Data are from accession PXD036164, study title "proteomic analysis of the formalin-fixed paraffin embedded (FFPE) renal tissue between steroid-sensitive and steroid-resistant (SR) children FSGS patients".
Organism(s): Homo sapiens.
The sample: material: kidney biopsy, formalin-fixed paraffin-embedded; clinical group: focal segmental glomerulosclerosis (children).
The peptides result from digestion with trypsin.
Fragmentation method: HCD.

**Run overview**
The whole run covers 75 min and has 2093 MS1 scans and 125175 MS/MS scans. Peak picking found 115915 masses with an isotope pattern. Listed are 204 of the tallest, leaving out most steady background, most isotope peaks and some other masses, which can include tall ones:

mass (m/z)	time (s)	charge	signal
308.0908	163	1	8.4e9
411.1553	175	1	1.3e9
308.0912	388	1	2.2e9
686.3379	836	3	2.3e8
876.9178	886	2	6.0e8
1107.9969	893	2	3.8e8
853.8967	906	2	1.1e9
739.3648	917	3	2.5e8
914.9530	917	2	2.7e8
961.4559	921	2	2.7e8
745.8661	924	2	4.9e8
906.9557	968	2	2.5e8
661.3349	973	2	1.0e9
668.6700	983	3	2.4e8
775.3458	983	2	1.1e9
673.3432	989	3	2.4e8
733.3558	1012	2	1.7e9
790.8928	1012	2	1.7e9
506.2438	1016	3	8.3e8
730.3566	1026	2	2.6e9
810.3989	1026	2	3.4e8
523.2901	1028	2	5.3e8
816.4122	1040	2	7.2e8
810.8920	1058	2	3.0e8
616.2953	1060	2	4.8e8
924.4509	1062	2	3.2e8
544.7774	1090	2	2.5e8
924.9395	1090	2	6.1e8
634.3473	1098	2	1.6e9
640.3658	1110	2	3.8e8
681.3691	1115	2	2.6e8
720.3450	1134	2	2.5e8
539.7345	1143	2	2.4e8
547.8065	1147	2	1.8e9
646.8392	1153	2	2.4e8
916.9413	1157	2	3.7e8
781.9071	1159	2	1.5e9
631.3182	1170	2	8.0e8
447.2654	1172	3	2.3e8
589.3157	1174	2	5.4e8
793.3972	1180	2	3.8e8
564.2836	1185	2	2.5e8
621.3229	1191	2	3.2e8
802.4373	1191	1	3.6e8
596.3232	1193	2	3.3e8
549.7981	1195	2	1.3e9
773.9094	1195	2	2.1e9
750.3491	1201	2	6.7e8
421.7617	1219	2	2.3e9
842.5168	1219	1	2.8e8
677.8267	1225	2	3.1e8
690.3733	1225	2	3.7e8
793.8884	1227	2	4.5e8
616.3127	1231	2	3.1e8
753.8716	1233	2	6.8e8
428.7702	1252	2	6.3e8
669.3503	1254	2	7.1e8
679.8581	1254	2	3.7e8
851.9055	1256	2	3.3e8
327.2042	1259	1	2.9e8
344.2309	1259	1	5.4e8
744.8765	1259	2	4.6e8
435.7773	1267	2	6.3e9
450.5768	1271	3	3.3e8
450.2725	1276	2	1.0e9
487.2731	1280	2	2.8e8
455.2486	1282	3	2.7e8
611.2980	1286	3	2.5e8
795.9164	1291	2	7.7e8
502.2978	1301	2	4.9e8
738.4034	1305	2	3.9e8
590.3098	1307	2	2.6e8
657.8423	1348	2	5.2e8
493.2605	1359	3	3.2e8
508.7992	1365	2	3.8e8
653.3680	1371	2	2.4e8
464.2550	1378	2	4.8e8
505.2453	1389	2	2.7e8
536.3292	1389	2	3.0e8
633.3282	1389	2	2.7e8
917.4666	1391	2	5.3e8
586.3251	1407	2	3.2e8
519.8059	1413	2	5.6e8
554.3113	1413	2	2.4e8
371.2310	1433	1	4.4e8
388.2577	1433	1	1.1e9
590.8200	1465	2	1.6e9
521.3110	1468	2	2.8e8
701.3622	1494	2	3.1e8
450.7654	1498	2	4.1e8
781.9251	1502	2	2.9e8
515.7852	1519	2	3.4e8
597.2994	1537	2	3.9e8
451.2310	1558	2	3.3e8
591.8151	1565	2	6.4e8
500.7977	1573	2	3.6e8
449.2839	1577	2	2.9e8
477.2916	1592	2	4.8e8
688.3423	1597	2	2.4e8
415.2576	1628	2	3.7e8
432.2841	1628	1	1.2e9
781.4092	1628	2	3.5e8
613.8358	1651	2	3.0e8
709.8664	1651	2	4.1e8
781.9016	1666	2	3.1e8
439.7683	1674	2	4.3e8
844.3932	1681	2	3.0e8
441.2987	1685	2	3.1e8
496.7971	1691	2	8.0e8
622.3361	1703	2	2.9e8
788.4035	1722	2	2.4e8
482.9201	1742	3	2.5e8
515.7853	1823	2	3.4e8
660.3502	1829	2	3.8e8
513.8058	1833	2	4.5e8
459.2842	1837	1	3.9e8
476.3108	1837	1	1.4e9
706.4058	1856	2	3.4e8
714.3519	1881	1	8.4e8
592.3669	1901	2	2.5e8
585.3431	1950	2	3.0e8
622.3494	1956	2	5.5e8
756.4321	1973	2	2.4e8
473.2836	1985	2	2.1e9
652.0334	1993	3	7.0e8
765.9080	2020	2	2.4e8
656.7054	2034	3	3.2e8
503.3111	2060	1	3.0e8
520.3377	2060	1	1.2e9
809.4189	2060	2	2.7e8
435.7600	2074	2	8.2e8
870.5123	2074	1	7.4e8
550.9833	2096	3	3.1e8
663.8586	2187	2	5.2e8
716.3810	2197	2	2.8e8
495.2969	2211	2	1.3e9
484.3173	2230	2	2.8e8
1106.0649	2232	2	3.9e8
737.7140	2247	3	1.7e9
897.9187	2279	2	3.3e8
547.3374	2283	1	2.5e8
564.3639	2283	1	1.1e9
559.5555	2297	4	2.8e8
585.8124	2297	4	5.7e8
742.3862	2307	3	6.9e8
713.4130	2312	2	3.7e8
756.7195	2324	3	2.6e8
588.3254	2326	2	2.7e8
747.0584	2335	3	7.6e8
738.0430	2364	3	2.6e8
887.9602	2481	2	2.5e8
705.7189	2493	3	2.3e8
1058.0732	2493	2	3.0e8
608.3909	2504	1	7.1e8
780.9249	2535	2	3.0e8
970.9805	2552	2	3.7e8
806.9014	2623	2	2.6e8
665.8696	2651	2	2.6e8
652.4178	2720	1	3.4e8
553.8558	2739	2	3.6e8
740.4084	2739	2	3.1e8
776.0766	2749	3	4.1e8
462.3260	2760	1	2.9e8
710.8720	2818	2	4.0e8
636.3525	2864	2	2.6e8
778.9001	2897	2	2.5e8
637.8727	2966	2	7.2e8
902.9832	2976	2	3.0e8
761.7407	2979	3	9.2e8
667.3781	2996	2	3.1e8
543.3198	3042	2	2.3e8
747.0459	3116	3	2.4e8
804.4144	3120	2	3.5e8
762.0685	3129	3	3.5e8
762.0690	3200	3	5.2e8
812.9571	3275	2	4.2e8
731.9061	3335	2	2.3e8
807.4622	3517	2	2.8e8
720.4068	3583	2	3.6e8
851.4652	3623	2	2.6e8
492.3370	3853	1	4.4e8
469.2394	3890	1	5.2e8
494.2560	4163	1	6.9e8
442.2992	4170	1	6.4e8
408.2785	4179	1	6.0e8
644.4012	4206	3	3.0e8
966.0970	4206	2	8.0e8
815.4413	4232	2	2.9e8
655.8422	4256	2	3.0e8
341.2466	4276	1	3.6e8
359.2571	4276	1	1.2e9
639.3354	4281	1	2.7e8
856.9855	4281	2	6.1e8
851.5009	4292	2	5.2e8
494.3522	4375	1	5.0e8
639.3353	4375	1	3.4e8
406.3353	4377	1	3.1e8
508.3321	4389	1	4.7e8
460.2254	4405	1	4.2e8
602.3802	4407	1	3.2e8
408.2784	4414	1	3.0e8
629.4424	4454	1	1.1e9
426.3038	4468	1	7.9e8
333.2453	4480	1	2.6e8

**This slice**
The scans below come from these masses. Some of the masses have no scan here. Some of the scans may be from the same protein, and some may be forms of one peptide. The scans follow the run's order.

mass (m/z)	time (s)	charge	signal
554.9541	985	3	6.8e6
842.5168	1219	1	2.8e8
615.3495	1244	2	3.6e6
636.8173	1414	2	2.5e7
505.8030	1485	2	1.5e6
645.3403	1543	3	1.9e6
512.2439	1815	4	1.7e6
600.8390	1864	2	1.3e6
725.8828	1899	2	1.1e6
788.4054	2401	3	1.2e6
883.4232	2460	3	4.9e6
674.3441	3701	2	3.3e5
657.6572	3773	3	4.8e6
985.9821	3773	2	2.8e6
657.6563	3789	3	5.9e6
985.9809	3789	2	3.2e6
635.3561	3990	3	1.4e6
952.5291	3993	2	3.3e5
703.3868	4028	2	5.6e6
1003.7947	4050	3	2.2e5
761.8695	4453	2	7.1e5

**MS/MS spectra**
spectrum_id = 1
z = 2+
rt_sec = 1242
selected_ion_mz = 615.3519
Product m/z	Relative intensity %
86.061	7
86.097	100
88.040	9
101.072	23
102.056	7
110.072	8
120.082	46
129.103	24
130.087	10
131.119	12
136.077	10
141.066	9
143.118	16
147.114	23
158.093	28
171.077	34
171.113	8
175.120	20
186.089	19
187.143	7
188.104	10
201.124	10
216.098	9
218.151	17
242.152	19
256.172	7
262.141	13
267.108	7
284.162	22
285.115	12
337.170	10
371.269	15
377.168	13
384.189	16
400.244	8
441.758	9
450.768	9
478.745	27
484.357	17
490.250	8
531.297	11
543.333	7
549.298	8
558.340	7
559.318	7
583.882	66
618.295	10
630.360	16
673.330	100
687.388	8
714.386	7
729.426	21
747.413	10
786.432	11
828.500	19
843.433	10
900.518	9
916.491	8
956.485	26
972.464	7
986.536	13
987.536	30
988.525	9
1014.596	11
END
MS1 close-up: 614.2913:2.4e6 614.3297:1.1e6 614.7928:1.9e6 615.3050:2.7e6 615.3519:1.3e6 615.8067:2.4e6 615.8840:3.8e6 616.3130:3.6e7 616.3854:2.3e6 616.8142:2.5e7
Annotation: L/I immonium (86.097); a1 (101.072); y1-NH3 (158.093); y1 (175.120); a2 (188.104); b2 (216.098); b4-H2O (384.189); y5 (543.333); y6 (630.360); y7 (729.426); y8 (828.500); y10 (1014.596)
Candidates:
1) (+57.02)-ASSVVVSGTPIR - 0.70

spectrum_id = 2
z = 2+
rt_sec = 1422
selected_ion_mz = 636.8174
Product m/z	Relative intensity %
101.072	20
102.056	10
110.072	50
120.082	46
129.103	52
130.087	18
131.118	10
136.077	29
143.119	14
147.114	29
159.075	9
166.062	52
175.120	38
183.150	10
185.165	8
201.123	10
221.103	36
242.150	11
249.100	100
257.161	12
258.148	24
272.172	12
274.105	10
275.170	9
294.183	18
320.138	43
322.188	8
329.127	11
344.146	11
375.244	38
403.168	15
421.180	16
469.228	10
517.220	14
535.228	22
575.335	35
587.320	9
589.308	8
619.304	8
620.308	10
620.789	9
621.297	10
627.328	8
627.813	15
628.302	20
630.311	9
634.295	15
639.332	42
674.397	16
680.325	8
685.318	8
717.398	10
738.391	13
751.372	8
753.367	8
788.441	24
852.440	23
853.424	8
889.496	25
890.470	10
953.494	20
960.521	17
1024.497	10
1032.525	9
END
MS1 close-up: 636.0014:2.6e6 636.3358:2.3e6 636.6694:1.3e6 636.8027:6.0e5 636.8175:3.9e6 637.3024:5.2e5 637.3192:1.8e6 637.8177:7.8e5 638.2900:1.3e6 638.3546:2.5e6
Annotation: Q immonium (101.072); H immonium (110.072); F immonium (120.082); y1 (175.120); a2 (221.103); b2 (249.100); b3 (320.138); y2 (322.188); b4-H2O (403.168); b4 (421.180); y3 (469.228); b5-H2O (517.220); b5 (535.228); y5-CH4SO (575.335); precursor-H2O^2 (627.813); precursor-NH3^2 (628.302); b6 (634.295); y5 (639.332); y6 (738.391); y7-CH4SO (788.441); y7 (852.440); y8-CH4SO (889.496); y8 (953.494)
Candidates:
1) (-17.03)-QHATNVGIM(+15.99)FR - 0.99

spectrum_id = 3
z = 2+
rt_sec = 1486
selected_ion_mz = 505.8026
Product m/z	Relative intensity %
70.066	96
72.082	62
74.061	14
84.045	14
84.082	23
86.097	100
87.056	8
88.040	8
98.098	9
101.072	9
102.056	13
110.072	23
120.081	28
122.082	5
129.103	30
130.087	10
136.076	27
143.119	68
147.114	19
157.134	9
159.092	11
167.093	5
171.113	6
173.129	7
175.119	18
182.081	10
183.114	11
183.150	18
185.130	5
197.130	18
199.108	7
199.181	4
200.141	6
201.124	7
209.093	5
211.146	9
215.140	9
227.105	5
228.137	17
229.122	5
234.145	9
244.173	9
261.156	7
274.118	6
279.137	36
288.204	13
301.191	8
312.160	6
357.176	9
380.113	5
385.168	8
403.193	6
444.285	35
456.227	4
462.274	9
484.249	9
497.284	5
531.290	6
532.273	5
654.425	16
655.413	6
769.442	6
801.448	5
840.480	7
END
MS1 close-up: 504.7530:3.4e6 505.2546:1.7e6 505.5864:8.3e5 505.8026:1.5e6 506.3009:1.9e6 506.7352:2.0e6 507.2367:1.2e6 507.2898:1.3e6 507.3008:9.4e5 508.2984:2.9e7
Annotation: P immonium (70.066); E-H2O immonium (84.045); K-NH3 immonium (84.082); L/I immonium (86.097); E immonium (102.056); y1-H2O (129.103); y1-NH3 (130.087); a1 (143.119); y1 (147.114); b1 (171.113); internal IS-CO (173.129); internal IS-H2O (183.114); internal PI-CO (183.150); internal EP-CO (199.108); a2 (200.141); internal IS (201.124); internal EP-H2O (209.093); internal PI (211.146); internal EP (227.105); b2 (228.137); y2 (234.145); b3 (357.176); y4 (444.285); precursor-NH3^2 (497.284); y6 (654.425); y8 (840.480)
Candidates:
1) (+57.02)-LGEPIPISK - 0.85

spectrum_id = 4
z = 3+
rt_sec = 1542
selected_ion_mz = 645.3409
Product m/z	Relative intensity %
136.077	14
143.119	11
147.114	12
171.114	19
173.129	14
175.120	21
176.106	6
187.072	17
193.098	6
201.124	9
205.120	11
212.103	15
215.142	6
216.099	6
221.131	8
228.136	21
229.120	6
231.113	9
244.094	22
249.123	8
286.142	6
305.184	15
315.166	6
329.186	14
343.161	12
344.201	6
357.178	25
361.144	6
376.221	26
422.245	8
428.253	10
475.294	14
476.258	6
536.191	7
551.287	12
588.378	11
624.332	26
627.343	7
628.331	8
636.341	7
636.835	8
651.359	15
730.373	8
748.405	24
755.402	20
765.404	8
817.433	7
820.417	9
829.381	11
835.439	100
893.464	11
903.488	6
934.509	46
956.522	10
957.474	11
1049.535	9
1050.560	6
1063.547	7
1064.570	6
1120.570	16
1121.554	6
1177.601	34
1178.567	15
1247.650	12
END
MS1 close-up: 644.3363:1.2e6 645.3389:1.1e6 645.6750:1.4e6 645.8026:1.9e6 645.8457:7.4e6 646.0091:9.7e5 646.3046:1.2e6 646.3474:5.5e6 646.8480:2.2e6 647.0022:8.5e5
Annotation: y1 (175.120); a2 (221.131); b2-H2O (231.113); b2 (249.123); b3-H2O (344.201); b4 (476.258); y11^2 (624.332); y5 (651.359); y6 (765.404); y7 (893.464); y11 (1247.650)
Candidates:
1) FTLNPNPTGVQNPHIER - 0.99
Likely interfering peptide: LGGEVSC(+57.02)LVAGTK (2+), giving y1 (147.114); b2 (171.114); b3 (228.136); y3 (305.184); b4 (357.178); y4 (376.221); y6 (588.378); y7 (748.405); y8 (835.439); y9 (934.509); y10 (1063.547); y11 (1120.570); y12 (1177.601)

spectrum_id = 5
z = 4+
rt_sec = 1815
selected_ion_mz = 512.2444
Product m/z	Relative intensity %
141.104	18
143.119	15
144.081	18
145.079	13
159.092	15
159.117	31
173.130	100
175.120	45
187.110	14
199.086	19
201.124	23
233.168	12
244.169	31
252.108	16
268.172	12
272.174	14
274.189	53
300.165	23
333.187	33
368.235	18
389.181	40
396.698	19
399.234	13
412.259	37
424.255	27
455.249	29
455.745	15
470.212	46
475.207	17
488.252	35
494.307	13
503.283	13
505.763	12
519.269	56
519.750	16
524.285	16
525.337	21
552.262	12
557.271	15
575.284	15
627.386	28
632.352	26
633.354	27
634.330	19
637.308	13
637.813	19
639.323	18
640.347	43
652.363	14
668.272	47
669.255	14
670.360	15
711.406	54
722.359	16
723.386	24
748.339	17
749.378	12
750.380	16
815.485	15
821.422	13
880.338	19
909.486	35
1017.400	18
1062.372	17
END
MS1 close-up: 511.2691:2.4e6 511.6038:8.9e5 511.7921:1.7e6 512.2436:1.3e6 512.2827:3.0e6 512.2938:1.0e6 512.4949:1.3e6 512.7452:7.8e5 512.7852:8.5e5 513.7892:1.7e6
Annotation: W immonium (159.092); y1 (175.120); y3 (333.187); b7^2 (396.698); b8^2 (470.212); b4 (475.207); y4 (519.269); b9^2 (519.750); y6 (748.339)
Candidates:
1) AHEHIFGM(+15.99)VLM(+15.99)NDWSAR - 0.99

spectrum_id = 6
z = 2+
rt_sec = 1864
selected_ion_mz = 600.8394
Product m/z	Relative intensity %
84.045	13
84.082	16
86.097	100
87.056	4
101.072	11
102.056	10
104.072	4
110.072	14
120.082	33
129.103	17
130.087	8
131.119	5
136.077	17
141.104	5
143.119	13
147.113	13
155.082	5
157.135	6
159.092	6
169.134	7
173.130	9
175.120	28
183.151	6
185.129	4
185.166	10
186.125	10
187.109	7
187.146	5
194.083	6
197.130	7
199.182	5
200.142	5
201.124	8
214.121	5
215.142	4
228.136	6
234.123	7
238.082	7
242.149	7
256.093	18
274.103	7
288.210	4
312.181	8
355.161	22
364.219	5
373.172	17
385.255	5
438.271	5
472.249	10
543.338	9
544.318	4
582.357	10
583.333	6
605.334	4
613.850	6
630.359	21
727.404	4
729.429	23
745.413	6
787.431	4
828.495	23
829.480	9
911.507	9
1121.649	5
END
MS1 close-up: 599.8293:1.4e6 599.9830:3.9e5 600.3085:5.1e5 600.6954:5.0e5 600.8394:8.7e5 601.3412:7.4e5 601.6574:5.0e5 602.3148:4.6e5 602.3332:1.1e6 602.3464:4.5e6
Annotation: L/I immonium (86.097); y1 (175.120); b3-H2O (256.093); b3 (274.103); b4-H2O (355.161); b4 (373.172); y3 (385.255); b5 (472.249); y6 (630.359); y7 (729.429); y8 (828.495)
Candidates:
1) (+27.99)-ASSVVVSGTPIR - 0.85

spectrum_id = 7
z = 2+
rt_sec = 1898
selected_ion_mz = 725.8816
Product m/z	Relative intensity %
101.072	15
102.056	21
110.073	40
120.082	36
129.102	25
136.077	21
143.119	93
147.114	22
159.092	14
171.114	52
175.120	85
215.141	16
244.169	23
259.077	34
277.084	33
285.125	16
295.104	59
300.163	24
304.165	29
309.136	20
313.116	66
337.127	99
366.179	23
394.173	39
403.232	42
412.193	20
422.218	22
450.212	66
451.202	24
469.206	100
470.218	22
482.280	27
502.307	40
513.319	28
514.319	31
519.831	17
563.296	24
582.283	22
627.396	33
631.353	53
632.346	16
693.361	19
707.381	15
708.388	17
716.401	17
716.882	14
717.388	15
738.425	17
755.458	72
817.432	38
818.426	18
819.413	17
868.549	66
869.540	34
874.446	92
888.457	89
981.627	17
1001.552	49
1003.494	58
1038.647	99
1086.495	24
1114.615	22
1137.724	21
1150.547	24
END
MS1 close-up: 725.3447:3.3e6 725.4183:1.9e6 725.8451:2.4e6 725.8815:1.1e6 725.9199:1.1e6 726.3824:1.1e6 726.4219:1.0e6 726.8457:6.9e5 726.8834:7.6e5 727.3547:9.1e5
Annotation: Q immonium (101.072); H immonium (110.073); Y immonium (136.077); y1 (175.120); b4 (337.127); a5 (422.218); b5 (450.212); y4 (513.319); b6 (563.296); b11^2 (582.283); precursor-H2O^2 (716.882); precursor-H2O^2+i (717.388); y7 (888.457); y8 (1001.552); y9 (1114.615)
Candidates:
1) (+27.99)-GGGHILPYDQPLR - 0.75

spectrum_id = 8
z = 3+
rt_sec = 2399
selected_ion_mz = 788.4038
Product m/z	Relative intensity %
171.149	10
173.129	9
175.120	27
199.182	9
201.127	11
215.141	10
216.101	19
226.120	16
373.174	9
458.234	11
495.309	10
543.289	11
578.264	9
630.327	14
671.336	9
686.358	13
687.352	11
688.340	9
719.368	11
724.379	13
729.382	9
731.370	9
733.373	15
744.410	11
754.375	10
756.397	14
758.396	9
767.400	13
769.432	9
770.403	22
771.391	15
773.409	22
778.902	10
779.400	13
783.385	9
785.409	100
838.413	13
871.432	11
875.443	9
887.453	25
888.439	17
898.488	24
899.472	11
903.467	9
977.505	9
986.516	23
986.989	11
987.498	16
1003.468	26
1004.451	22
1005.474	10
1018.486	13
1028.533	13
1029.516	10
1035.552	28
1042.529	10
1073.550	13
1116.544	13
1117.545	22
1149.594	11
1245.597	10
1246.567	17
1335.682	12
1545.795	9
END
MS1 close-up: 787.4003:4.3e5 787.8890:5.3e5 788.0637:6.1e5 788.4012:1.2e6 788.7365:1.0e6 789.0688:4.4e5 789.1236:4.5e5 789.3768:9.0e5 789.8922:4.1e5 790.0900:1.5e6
Annotation: y1 (175.120); b2-H2O (226.120); b3 (373.174); b6 (671.336); y6 (688.340); b7-CH4SO (754.375); y13^2 (773.409); y7 (785.409); b14^2 (838.413); y8 (898.488); y15^2 (903.467); y17-NH3^2 (987.498); y9 (1035.552); y13 (1545.795)
Candidates:
1) DKENALM(+15.99)PNWLHLPVGYHGR - 0.90

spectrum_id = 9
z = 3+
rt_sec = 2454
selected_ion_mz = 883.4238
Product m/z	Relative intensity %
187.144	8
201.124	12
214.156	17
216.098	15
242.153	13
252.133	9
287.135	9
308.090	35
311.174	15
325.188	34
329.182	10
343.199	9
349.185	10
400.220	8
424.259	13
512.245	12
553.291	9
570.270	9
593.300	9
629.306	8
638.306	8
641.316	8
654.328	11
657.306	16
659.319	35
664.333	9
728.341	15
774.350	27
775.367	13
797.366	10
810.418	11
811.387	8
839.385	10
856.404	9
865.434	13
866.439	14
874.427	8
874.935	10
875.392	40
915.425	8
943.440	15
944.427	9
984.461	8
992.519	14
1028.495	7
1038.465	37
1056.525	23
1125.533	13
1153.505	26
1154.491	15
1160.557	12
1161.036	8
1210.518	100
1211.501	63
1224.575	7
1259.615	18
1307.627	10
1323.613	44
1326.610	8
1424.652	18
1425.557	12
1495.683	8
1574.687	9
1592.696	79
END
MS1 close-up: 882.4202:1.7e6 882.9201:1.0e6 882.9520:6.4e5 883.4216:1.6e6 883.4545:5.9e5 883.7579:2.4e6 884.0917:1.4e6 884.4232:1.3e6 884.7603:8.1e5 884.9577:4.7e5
Annotation: b2 (201.124); internal SQ (216.098); internal SQA (287.135); b3-H2O (311.174); b3 (329.182); internal ATIG (343.199); y3 (349.185); b4 (400.220); y4 (512.245); b7-H2O (641.316); b13-H2O^2 (654.328); y5 (659.319); y6 (774.350); y7 (875.392); b9 (943.440); b10-CH4SO (992.519); y8 (1038.465); b10 (1056.525); y9 (1153.505); y21^2 (1160.557); y10 (1210.518); y22^2 (1224.575); b13-H2O (1307.627); y11 (1323.613); y12 (1424.652); y13 (1495.683); y14-H2O (1574.687); y14 (1592.696)
Candidates:
1) ISQASATM(+15.99)HLPATIGDYTDFYSSR - 0.99

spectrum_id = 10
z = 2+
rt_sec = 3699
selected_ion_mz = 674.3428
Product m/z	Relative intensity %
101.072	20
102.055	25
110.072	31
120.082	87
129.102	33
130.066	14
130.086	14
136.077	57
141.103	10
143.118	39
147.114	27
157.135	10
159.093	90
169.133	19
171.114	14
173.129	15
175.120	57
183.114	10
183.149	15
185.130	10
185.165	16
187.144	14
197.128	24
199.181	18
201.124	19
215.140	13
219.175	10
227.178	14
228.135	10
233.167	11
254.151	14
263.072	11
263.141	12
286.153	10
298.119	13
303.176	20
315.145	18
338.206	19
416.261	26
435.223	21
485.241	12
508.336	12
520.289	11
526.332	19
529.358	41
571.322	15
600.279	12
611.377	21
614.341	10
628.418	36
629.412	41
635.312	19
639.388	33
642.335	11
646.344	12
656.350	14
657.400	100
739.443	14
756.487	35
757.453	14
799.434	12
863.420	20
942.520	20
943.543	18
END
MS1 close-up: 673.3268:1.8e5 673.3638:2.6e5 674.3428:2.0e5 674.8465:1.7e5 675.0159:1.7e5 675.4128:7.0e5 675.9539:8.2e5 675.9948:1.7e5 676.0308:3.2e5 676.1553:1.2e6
Annotation: Q immonium (101.072); y1 (175.120); a2 (197.128); b3 (338.206); b4 (485.241); y4 (520.289); b5 (600.279); y5 (635.312); precursor-CH4SO^2 (642.335); y7 (863.420)
Candidates:
1) (-17.03)-QLLM(+15.99)DLDVVM(+15.99)R - 0.90

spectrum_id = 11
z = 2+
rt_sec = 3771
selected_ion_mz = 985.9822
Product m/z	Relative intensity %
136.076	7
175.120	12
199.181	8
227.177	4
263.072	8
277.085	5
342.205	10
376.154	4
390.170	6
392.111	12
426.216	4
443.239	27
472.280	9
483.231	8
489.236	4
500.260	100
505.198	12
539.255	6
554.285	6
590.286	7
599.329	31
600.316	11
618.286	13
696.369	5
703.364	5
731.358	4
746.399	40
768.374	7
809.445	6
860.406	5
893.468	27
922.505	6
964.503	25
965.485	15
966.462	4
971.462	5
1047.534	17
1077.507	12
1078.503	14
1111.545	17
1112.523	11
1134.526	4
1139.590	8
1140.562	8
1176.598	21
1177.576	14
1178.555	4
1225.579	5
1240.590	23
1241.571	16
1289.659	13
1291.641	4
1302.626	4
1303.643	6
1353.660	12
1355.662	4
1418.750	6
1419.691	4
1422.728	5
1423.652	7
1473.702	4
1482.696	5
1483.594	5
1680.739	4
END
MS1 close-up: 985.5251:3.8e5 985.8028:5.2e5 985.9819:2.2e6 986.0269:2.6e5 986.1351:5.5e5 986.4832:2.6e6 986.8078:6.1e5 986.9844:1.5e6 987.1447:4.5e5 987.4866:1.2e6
Annotation: y1 (175.120); a2 (199.181); b2 (227.177); internal DM(+15.99) (263.072); internal M(+15.99)E (277.085); b3 (342.205); internal LDM(+15.99) (376.154); internal M(+15.99)EL (390.170); internal DM(+15.99)E (392.111); y4-NH3 (426.216); y4 (443.239); y5-NH3 (483.231); b4 (489.236); y5 (500.260); internal LDM(+15.99)E (505.198); b5-CH4SO (554.285); a5 (590.286); y6 (599.329); b5 (618.286); b6 (731.358); y7 (746.399); b7 (860.406); y8 (893.468); y9 (964.503); b9 (1078.503); y10 (1111.545); y11 (1240.590); y12 (1353.660); y13 (1482.696)
Candidates:
1) LLDM(+15.99)ELEM(+15.99)AFFVGPGNR - 0.99

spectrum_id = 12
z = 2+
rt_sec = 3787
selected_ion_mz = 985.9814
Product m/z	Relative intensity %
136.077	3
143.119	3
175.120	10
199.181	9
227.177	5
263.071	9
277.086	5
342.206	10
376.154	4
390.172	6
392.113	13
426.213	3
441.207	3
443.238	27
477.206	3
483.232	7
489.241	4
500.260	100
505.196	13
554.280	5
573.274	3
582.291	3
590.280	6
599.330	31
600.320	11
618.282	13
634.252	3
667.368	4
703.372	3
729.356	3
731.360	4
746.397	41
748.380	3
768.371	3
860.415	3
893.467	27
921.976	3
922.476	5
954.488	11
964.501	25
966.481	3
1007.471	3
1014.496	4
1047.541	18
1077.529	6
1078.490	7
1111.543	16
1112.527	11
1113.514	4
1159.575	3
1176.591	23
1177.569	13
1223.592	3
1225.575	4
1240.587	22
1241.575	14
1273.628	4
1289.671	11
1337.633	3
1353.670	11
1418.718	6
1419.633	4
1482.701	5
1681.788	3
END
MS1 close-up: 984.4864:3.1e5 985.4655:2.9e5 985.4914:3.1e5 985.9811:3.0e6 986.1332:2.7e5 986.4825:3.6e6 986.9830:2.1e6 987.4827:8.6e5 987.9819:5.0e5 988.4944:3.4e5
Same precursor as scan 11 and at about the same time. Recurring here: that scan's y6, y7, y8, y9, y10, y11, y12 and y13.
Annotation: y1 (175.120); a2 (199.181); b2 (227.177); internal DM(+15.99) (263.071); internal M(+15.99)E (277.086); b3 (342.206); internal LDM(+15.99) (376.154); internal M(+15.99)EL (390.172); internal DM(+15.99)E (392.113); y4-NH3 (426.213); y4 (443.238); y5-NH3 (483.232); b4 (489.241); y5 (500.260); internal LDM(+15.99)E (505.196); y6 (599.330); b5 (618.282); b6-CH4SO (667.368); a6 (703.372); b6 (731.360); y7 (746.397); b7 (860.415); y8 (893.467); y9 (964.501); y10-CH4SO (1047.541); b9 (1078.490); y10 (1111.543); y11-CH4SO (1176.591); y11 (1240.587); y12-CH4SO (1289.671); y12 (1353.670); y13-CH4SO (1418.718); y13 (1482.701)
Candidates:
1) LLDM(+15.99)ELEM(+15.99)AFFVGPGNR - 0.99

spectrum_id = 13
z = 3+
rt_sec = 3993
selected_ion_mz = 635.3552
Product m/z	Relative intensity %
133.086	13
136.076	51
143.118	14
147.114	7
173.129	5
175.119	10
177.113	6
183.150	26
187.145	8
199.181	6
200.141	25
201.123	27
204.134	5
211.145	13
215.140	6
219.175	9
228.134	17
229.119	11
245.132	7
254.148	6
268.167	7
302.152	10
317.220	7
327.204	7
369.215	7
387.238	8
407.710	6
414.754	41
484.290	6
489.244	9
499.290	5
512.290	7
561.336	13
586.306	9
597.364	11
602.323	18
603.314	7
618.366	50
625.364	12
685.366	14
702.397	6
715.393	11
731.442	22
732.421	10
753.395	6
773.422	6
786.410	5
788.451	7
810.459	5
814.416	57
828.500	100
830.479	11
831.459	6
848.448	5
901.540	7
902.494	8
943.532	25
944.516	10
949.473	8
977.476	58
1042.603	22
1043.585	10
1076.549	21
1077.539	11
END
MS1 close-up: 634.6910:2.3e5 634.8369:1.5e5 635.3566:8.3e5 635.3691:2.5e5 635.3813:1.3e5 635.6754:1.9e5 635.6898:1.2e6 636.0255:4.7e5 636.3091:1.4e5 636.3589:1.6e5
Annotation: Y immonium (136.076); y1 (147.114); internal PL-CO (183.150); a2 (201.123); y2 (204.134); internal PL (211.145); b2 (229.119); internal PLG (268.167); internal GPF (302.152); y3 (317.220); b6^2 (407.710); y8^2 (414.754); b7^2 (489.244); b4 (499.290); internal PLGPF (512.290); y5 (561.336); y6 (618.366); b5 (685.366); y7 (731.442); b6 (814.416); y8 (828.500); b7 (977.476); b8 (1076.549)
Candidates:
1) DIQK(+14.02)WEYVPLGPFLGK - 0.75
2) D(+14.02)IQKWEYVPLGPFLGK - 0.10
These differ only in where the modification sits.

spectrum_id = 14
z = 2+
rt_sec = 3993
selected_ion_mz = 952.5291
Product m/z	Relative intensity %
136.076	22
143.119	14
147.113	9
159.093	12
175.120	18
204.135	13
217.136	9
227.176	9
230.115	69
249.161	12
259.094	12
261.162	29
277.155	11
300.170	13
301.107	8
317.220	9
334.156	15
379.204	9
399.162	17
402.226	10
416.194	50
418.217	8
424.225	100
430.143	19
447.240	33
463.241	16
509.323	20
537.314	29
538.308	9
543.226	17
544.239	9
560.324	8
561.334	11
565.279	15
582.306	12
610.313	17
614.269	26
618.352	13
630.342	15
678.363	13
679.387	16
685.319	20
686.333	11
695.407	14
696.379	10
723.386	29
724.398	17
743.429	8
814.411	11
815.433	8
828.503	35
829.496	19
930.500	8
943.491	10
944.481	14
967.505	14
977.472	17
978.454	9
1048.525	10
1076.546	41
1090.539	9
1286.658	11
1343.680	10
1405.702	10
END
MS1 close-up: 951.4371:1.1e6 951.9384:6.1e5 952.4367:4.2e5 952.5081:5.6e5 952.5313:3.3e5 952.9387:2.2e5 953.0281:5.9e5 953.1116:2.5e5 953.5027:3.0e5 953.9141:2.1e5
Annotation: Y immonium (136.076); y1 (147.113); W immonium (159.093); y2 (204.135); y3 (317.220); y10-NH3^2 (537.314); y5 (561.334); y6 (618.352); b6 (814.411); y8 (828.503); b7 (977.472); b8 (1076.546); b10 (1286.658); b11 (1343.680)
Candidates:
1) DIQK(+14.02)WEYVPLGPFLGK - 0.55
2) DIQKWE(+14.02)YVPLGPFLGK - 0.20
3) D(+14.02)IQKWEYVPLGPFLGK - 0.15
These differ only in where the modification sits.

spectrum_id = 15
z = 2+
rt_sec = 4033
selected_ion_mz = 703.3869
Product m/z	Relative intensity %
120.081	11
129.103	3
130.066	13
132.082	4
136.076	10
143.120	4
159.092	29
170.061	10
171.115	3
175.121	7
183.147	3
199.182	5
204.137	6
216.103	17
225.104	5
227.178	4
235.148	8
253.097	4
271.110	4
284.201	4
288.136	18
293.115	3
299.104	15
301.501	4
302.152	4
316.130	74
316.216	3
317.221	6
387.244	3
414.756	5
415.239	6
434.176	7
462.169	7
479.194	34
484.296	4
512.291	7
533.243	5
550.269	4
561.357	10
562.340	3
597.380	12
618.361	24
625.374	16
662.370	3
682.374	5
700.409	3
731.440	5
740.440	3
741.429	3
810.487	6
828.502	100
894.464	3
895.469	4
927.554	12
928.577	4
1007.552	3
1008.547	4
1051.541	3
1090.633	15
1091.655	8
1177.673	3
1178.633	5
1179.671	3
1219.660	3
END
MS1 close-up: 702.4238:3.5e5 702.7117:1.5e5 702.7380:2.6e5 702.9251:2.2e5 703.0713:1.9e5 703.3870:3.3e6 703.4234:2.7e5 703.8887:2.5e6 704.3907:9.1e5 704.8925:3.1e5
Annotation: F immonium (120.081); y1-H2O (129.103); Y immonium (136.076); internal LG-CO (143.120); W immonium (159.092); internal LG (171.115); y2 (204.137); a2 (288.136); internal EY (293.115); internal GPF (302.152); b2 (316.130); y3 (317.221); y8^2 (414.756); internal LGPF (415.239); b3 (479.194); internal PLGPF (512.291); y6 (618.361); internal PLGPFL (625.374); y7 (731.440); y8 (828.502); y9 (927.554); y10 (1090.633); y11 (1219.660)
Candidates:
1) WEYVPLGPFLGK - 0.99

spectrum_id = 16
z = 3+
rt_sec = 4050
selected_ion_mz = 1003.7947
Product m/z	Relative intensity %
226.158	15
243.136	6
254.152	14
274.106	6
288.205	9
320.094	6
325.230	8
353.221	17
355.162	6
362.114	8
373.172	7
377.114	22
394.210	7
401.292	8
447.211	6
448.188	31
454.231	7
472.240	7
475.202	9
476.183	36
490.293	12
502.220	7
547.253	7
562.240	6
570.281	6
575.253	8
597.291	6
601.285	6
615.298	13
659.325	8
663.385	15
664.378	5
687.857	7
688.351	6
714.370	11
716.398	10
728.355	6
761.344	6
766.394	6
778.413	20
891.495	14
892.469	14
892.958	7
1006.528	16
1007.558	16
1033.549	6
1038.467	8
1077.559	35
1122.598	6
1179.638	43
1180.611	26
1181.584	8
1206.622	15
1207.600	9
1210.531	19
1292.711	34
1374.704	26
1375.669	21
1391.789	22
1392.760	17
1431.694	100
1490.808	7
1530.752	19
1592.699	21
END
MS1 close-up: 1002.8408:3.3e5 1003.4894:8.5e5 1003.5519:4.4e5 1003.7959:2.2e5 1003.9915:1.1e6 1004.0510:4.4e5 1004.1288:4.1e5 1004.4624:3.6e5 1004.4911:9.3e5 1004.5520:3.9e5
Annotation: b3 (362.114); a4 (447.211); b4 (475.202); b5 (562.240); y5 (659.325); b7 (761.344); y8 (1038.467); y10 (1210.531); y14 (1592.699)
Candidates:
1) C(+39.99)AFISQASATM(+15.99)HLPATIGDYTDFYSSR - 0.30
2) C(+39.99)AFISQASATMHLP(+15.99)ATIGDYTDFYSSR - 0.05
These differ only in where the modification sits.

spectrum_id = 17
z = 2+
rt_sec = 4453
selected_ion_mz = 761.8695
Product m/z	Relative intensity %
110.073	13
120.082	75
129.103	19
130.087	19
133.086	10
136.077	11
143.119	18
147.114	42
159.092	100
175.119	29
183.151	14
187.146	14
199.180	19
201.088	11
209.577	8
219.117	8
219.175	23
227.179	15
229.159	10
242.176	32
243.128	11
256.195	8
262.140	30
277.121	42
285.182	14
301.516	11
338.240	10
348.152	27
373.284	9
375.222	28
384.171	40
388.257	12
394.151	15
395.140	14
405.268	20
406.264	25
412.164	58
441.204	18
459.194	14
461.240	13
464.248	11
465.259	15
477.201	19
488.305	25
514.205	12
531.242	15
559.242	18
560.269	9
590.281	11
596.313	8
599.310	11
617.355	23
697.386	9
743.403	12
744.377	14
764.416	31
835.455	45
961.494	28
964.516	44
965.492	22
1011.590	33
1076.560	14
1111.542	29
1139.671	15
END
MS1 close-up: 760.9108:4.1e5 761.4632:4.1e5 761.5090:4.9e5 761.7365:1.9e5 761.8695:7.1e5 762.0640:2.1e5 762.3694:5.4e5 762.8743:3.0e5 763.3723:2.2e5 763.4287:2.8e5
Annotation: F immonium (120.082); y1-H2O (129.103); y1-NH3 (130.087); y1 (147.114); W immonium (159.092); internal EA (201.088); y2 (262.140); internal FE (277.121); y3 (375.222); a3 (384.171); b3-H2O (394.151); b3-NH3 (395.140); b3 (412.164); internal AFEI (461.240); internal EAFE (477.201); y4 (488.305); y5 (617.355); y6 (764.416); y7 (835.455); y8 (964.516)
Candidates:
1) (-17.03)-QNWFEAFEILDK - 0.99

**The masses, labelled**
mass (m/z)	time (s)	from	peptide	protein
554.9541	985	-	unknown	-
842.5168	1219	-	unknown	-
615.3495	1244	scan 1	(+57.02)-ASSVVVSGTPIR (uncertain)	FAH, if the peptide is right
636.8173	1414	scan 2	(-17.03)-QHATNVGIM(+15.99)FR	FAH
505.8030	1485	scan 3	(+57.02)-LGEPIPISK	FAH
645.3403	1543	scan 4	FTLNPNPTGVQNPHIER	MAP2K4
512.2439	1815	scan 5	AHEHIFGM(+15.99)VLM(+15.99)NDWSAR	FAH
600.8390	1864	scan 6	(+27.99)-ASSVVVSGTPIR	FAH
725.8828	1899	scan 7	(+27.99)-GGGHILPYDQPLR (uncertain)	CPVL, if the peptide is right
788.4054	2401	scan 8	DKENALM(+15.99)PNWLHLPVGYHGR	FAH
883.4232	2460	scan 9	ISQASATM(+15.99)HLPATIGDYTDFYSSR	FAH
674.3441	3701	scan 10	(-17.03)-QLLM(+15.99)DLDVVM(+15.99)R	MAP2K4
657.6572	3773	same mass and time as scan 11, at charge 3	LLDM(+15.99)ELEM(+15.99)AFFVGPGNR	FAH
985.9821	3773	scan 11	LLDM(+15.99)ELEM(+15.99)AFFVGPGNR	FAH
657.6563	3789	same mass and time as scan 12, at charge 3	LLDM(+15.99)ELEM(+15.99)AFFVGPGNR	FAH
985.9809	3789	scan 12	LLDM(+15.99)ELEM(+15.99)AFFVGPGNR	FAH
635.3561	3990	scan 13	DIQK(+14.02)WEYVPLGPFLGK (site uncertain)	FAH
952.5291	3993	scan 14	DIQK(+14.02)WEYVPLGPFLGK (site uncertain)	FAH
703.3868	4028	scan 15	WEYVPLGPFLGK	FAH
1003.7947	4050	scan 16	C(+39.99)AFISQASATM(+15.99)HLPATIGDYTDFYSSR (only a guess)	FAH, if the peptide is right
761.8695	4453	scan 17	(-17.03)-QNWFEAFEILDK	CPVL

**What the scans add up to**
- Scans 2, 3, 5, 6, 8, 9, 11, 12, 13, 14 and 15: 9 peptides of Fumarylacetoacetase (FAH, P16930). These scans cover residues 108-174 and 195-253 of its 419 residues. Scans 1 and 16 may belong here too.
- Scans 4 and 10: 2 peptides of Dual specificity mitogen-activated protein kinase kinase 4 (MAP2K4, P45985). These scans cover residues 59-75 and 144-154 of its 399 residues.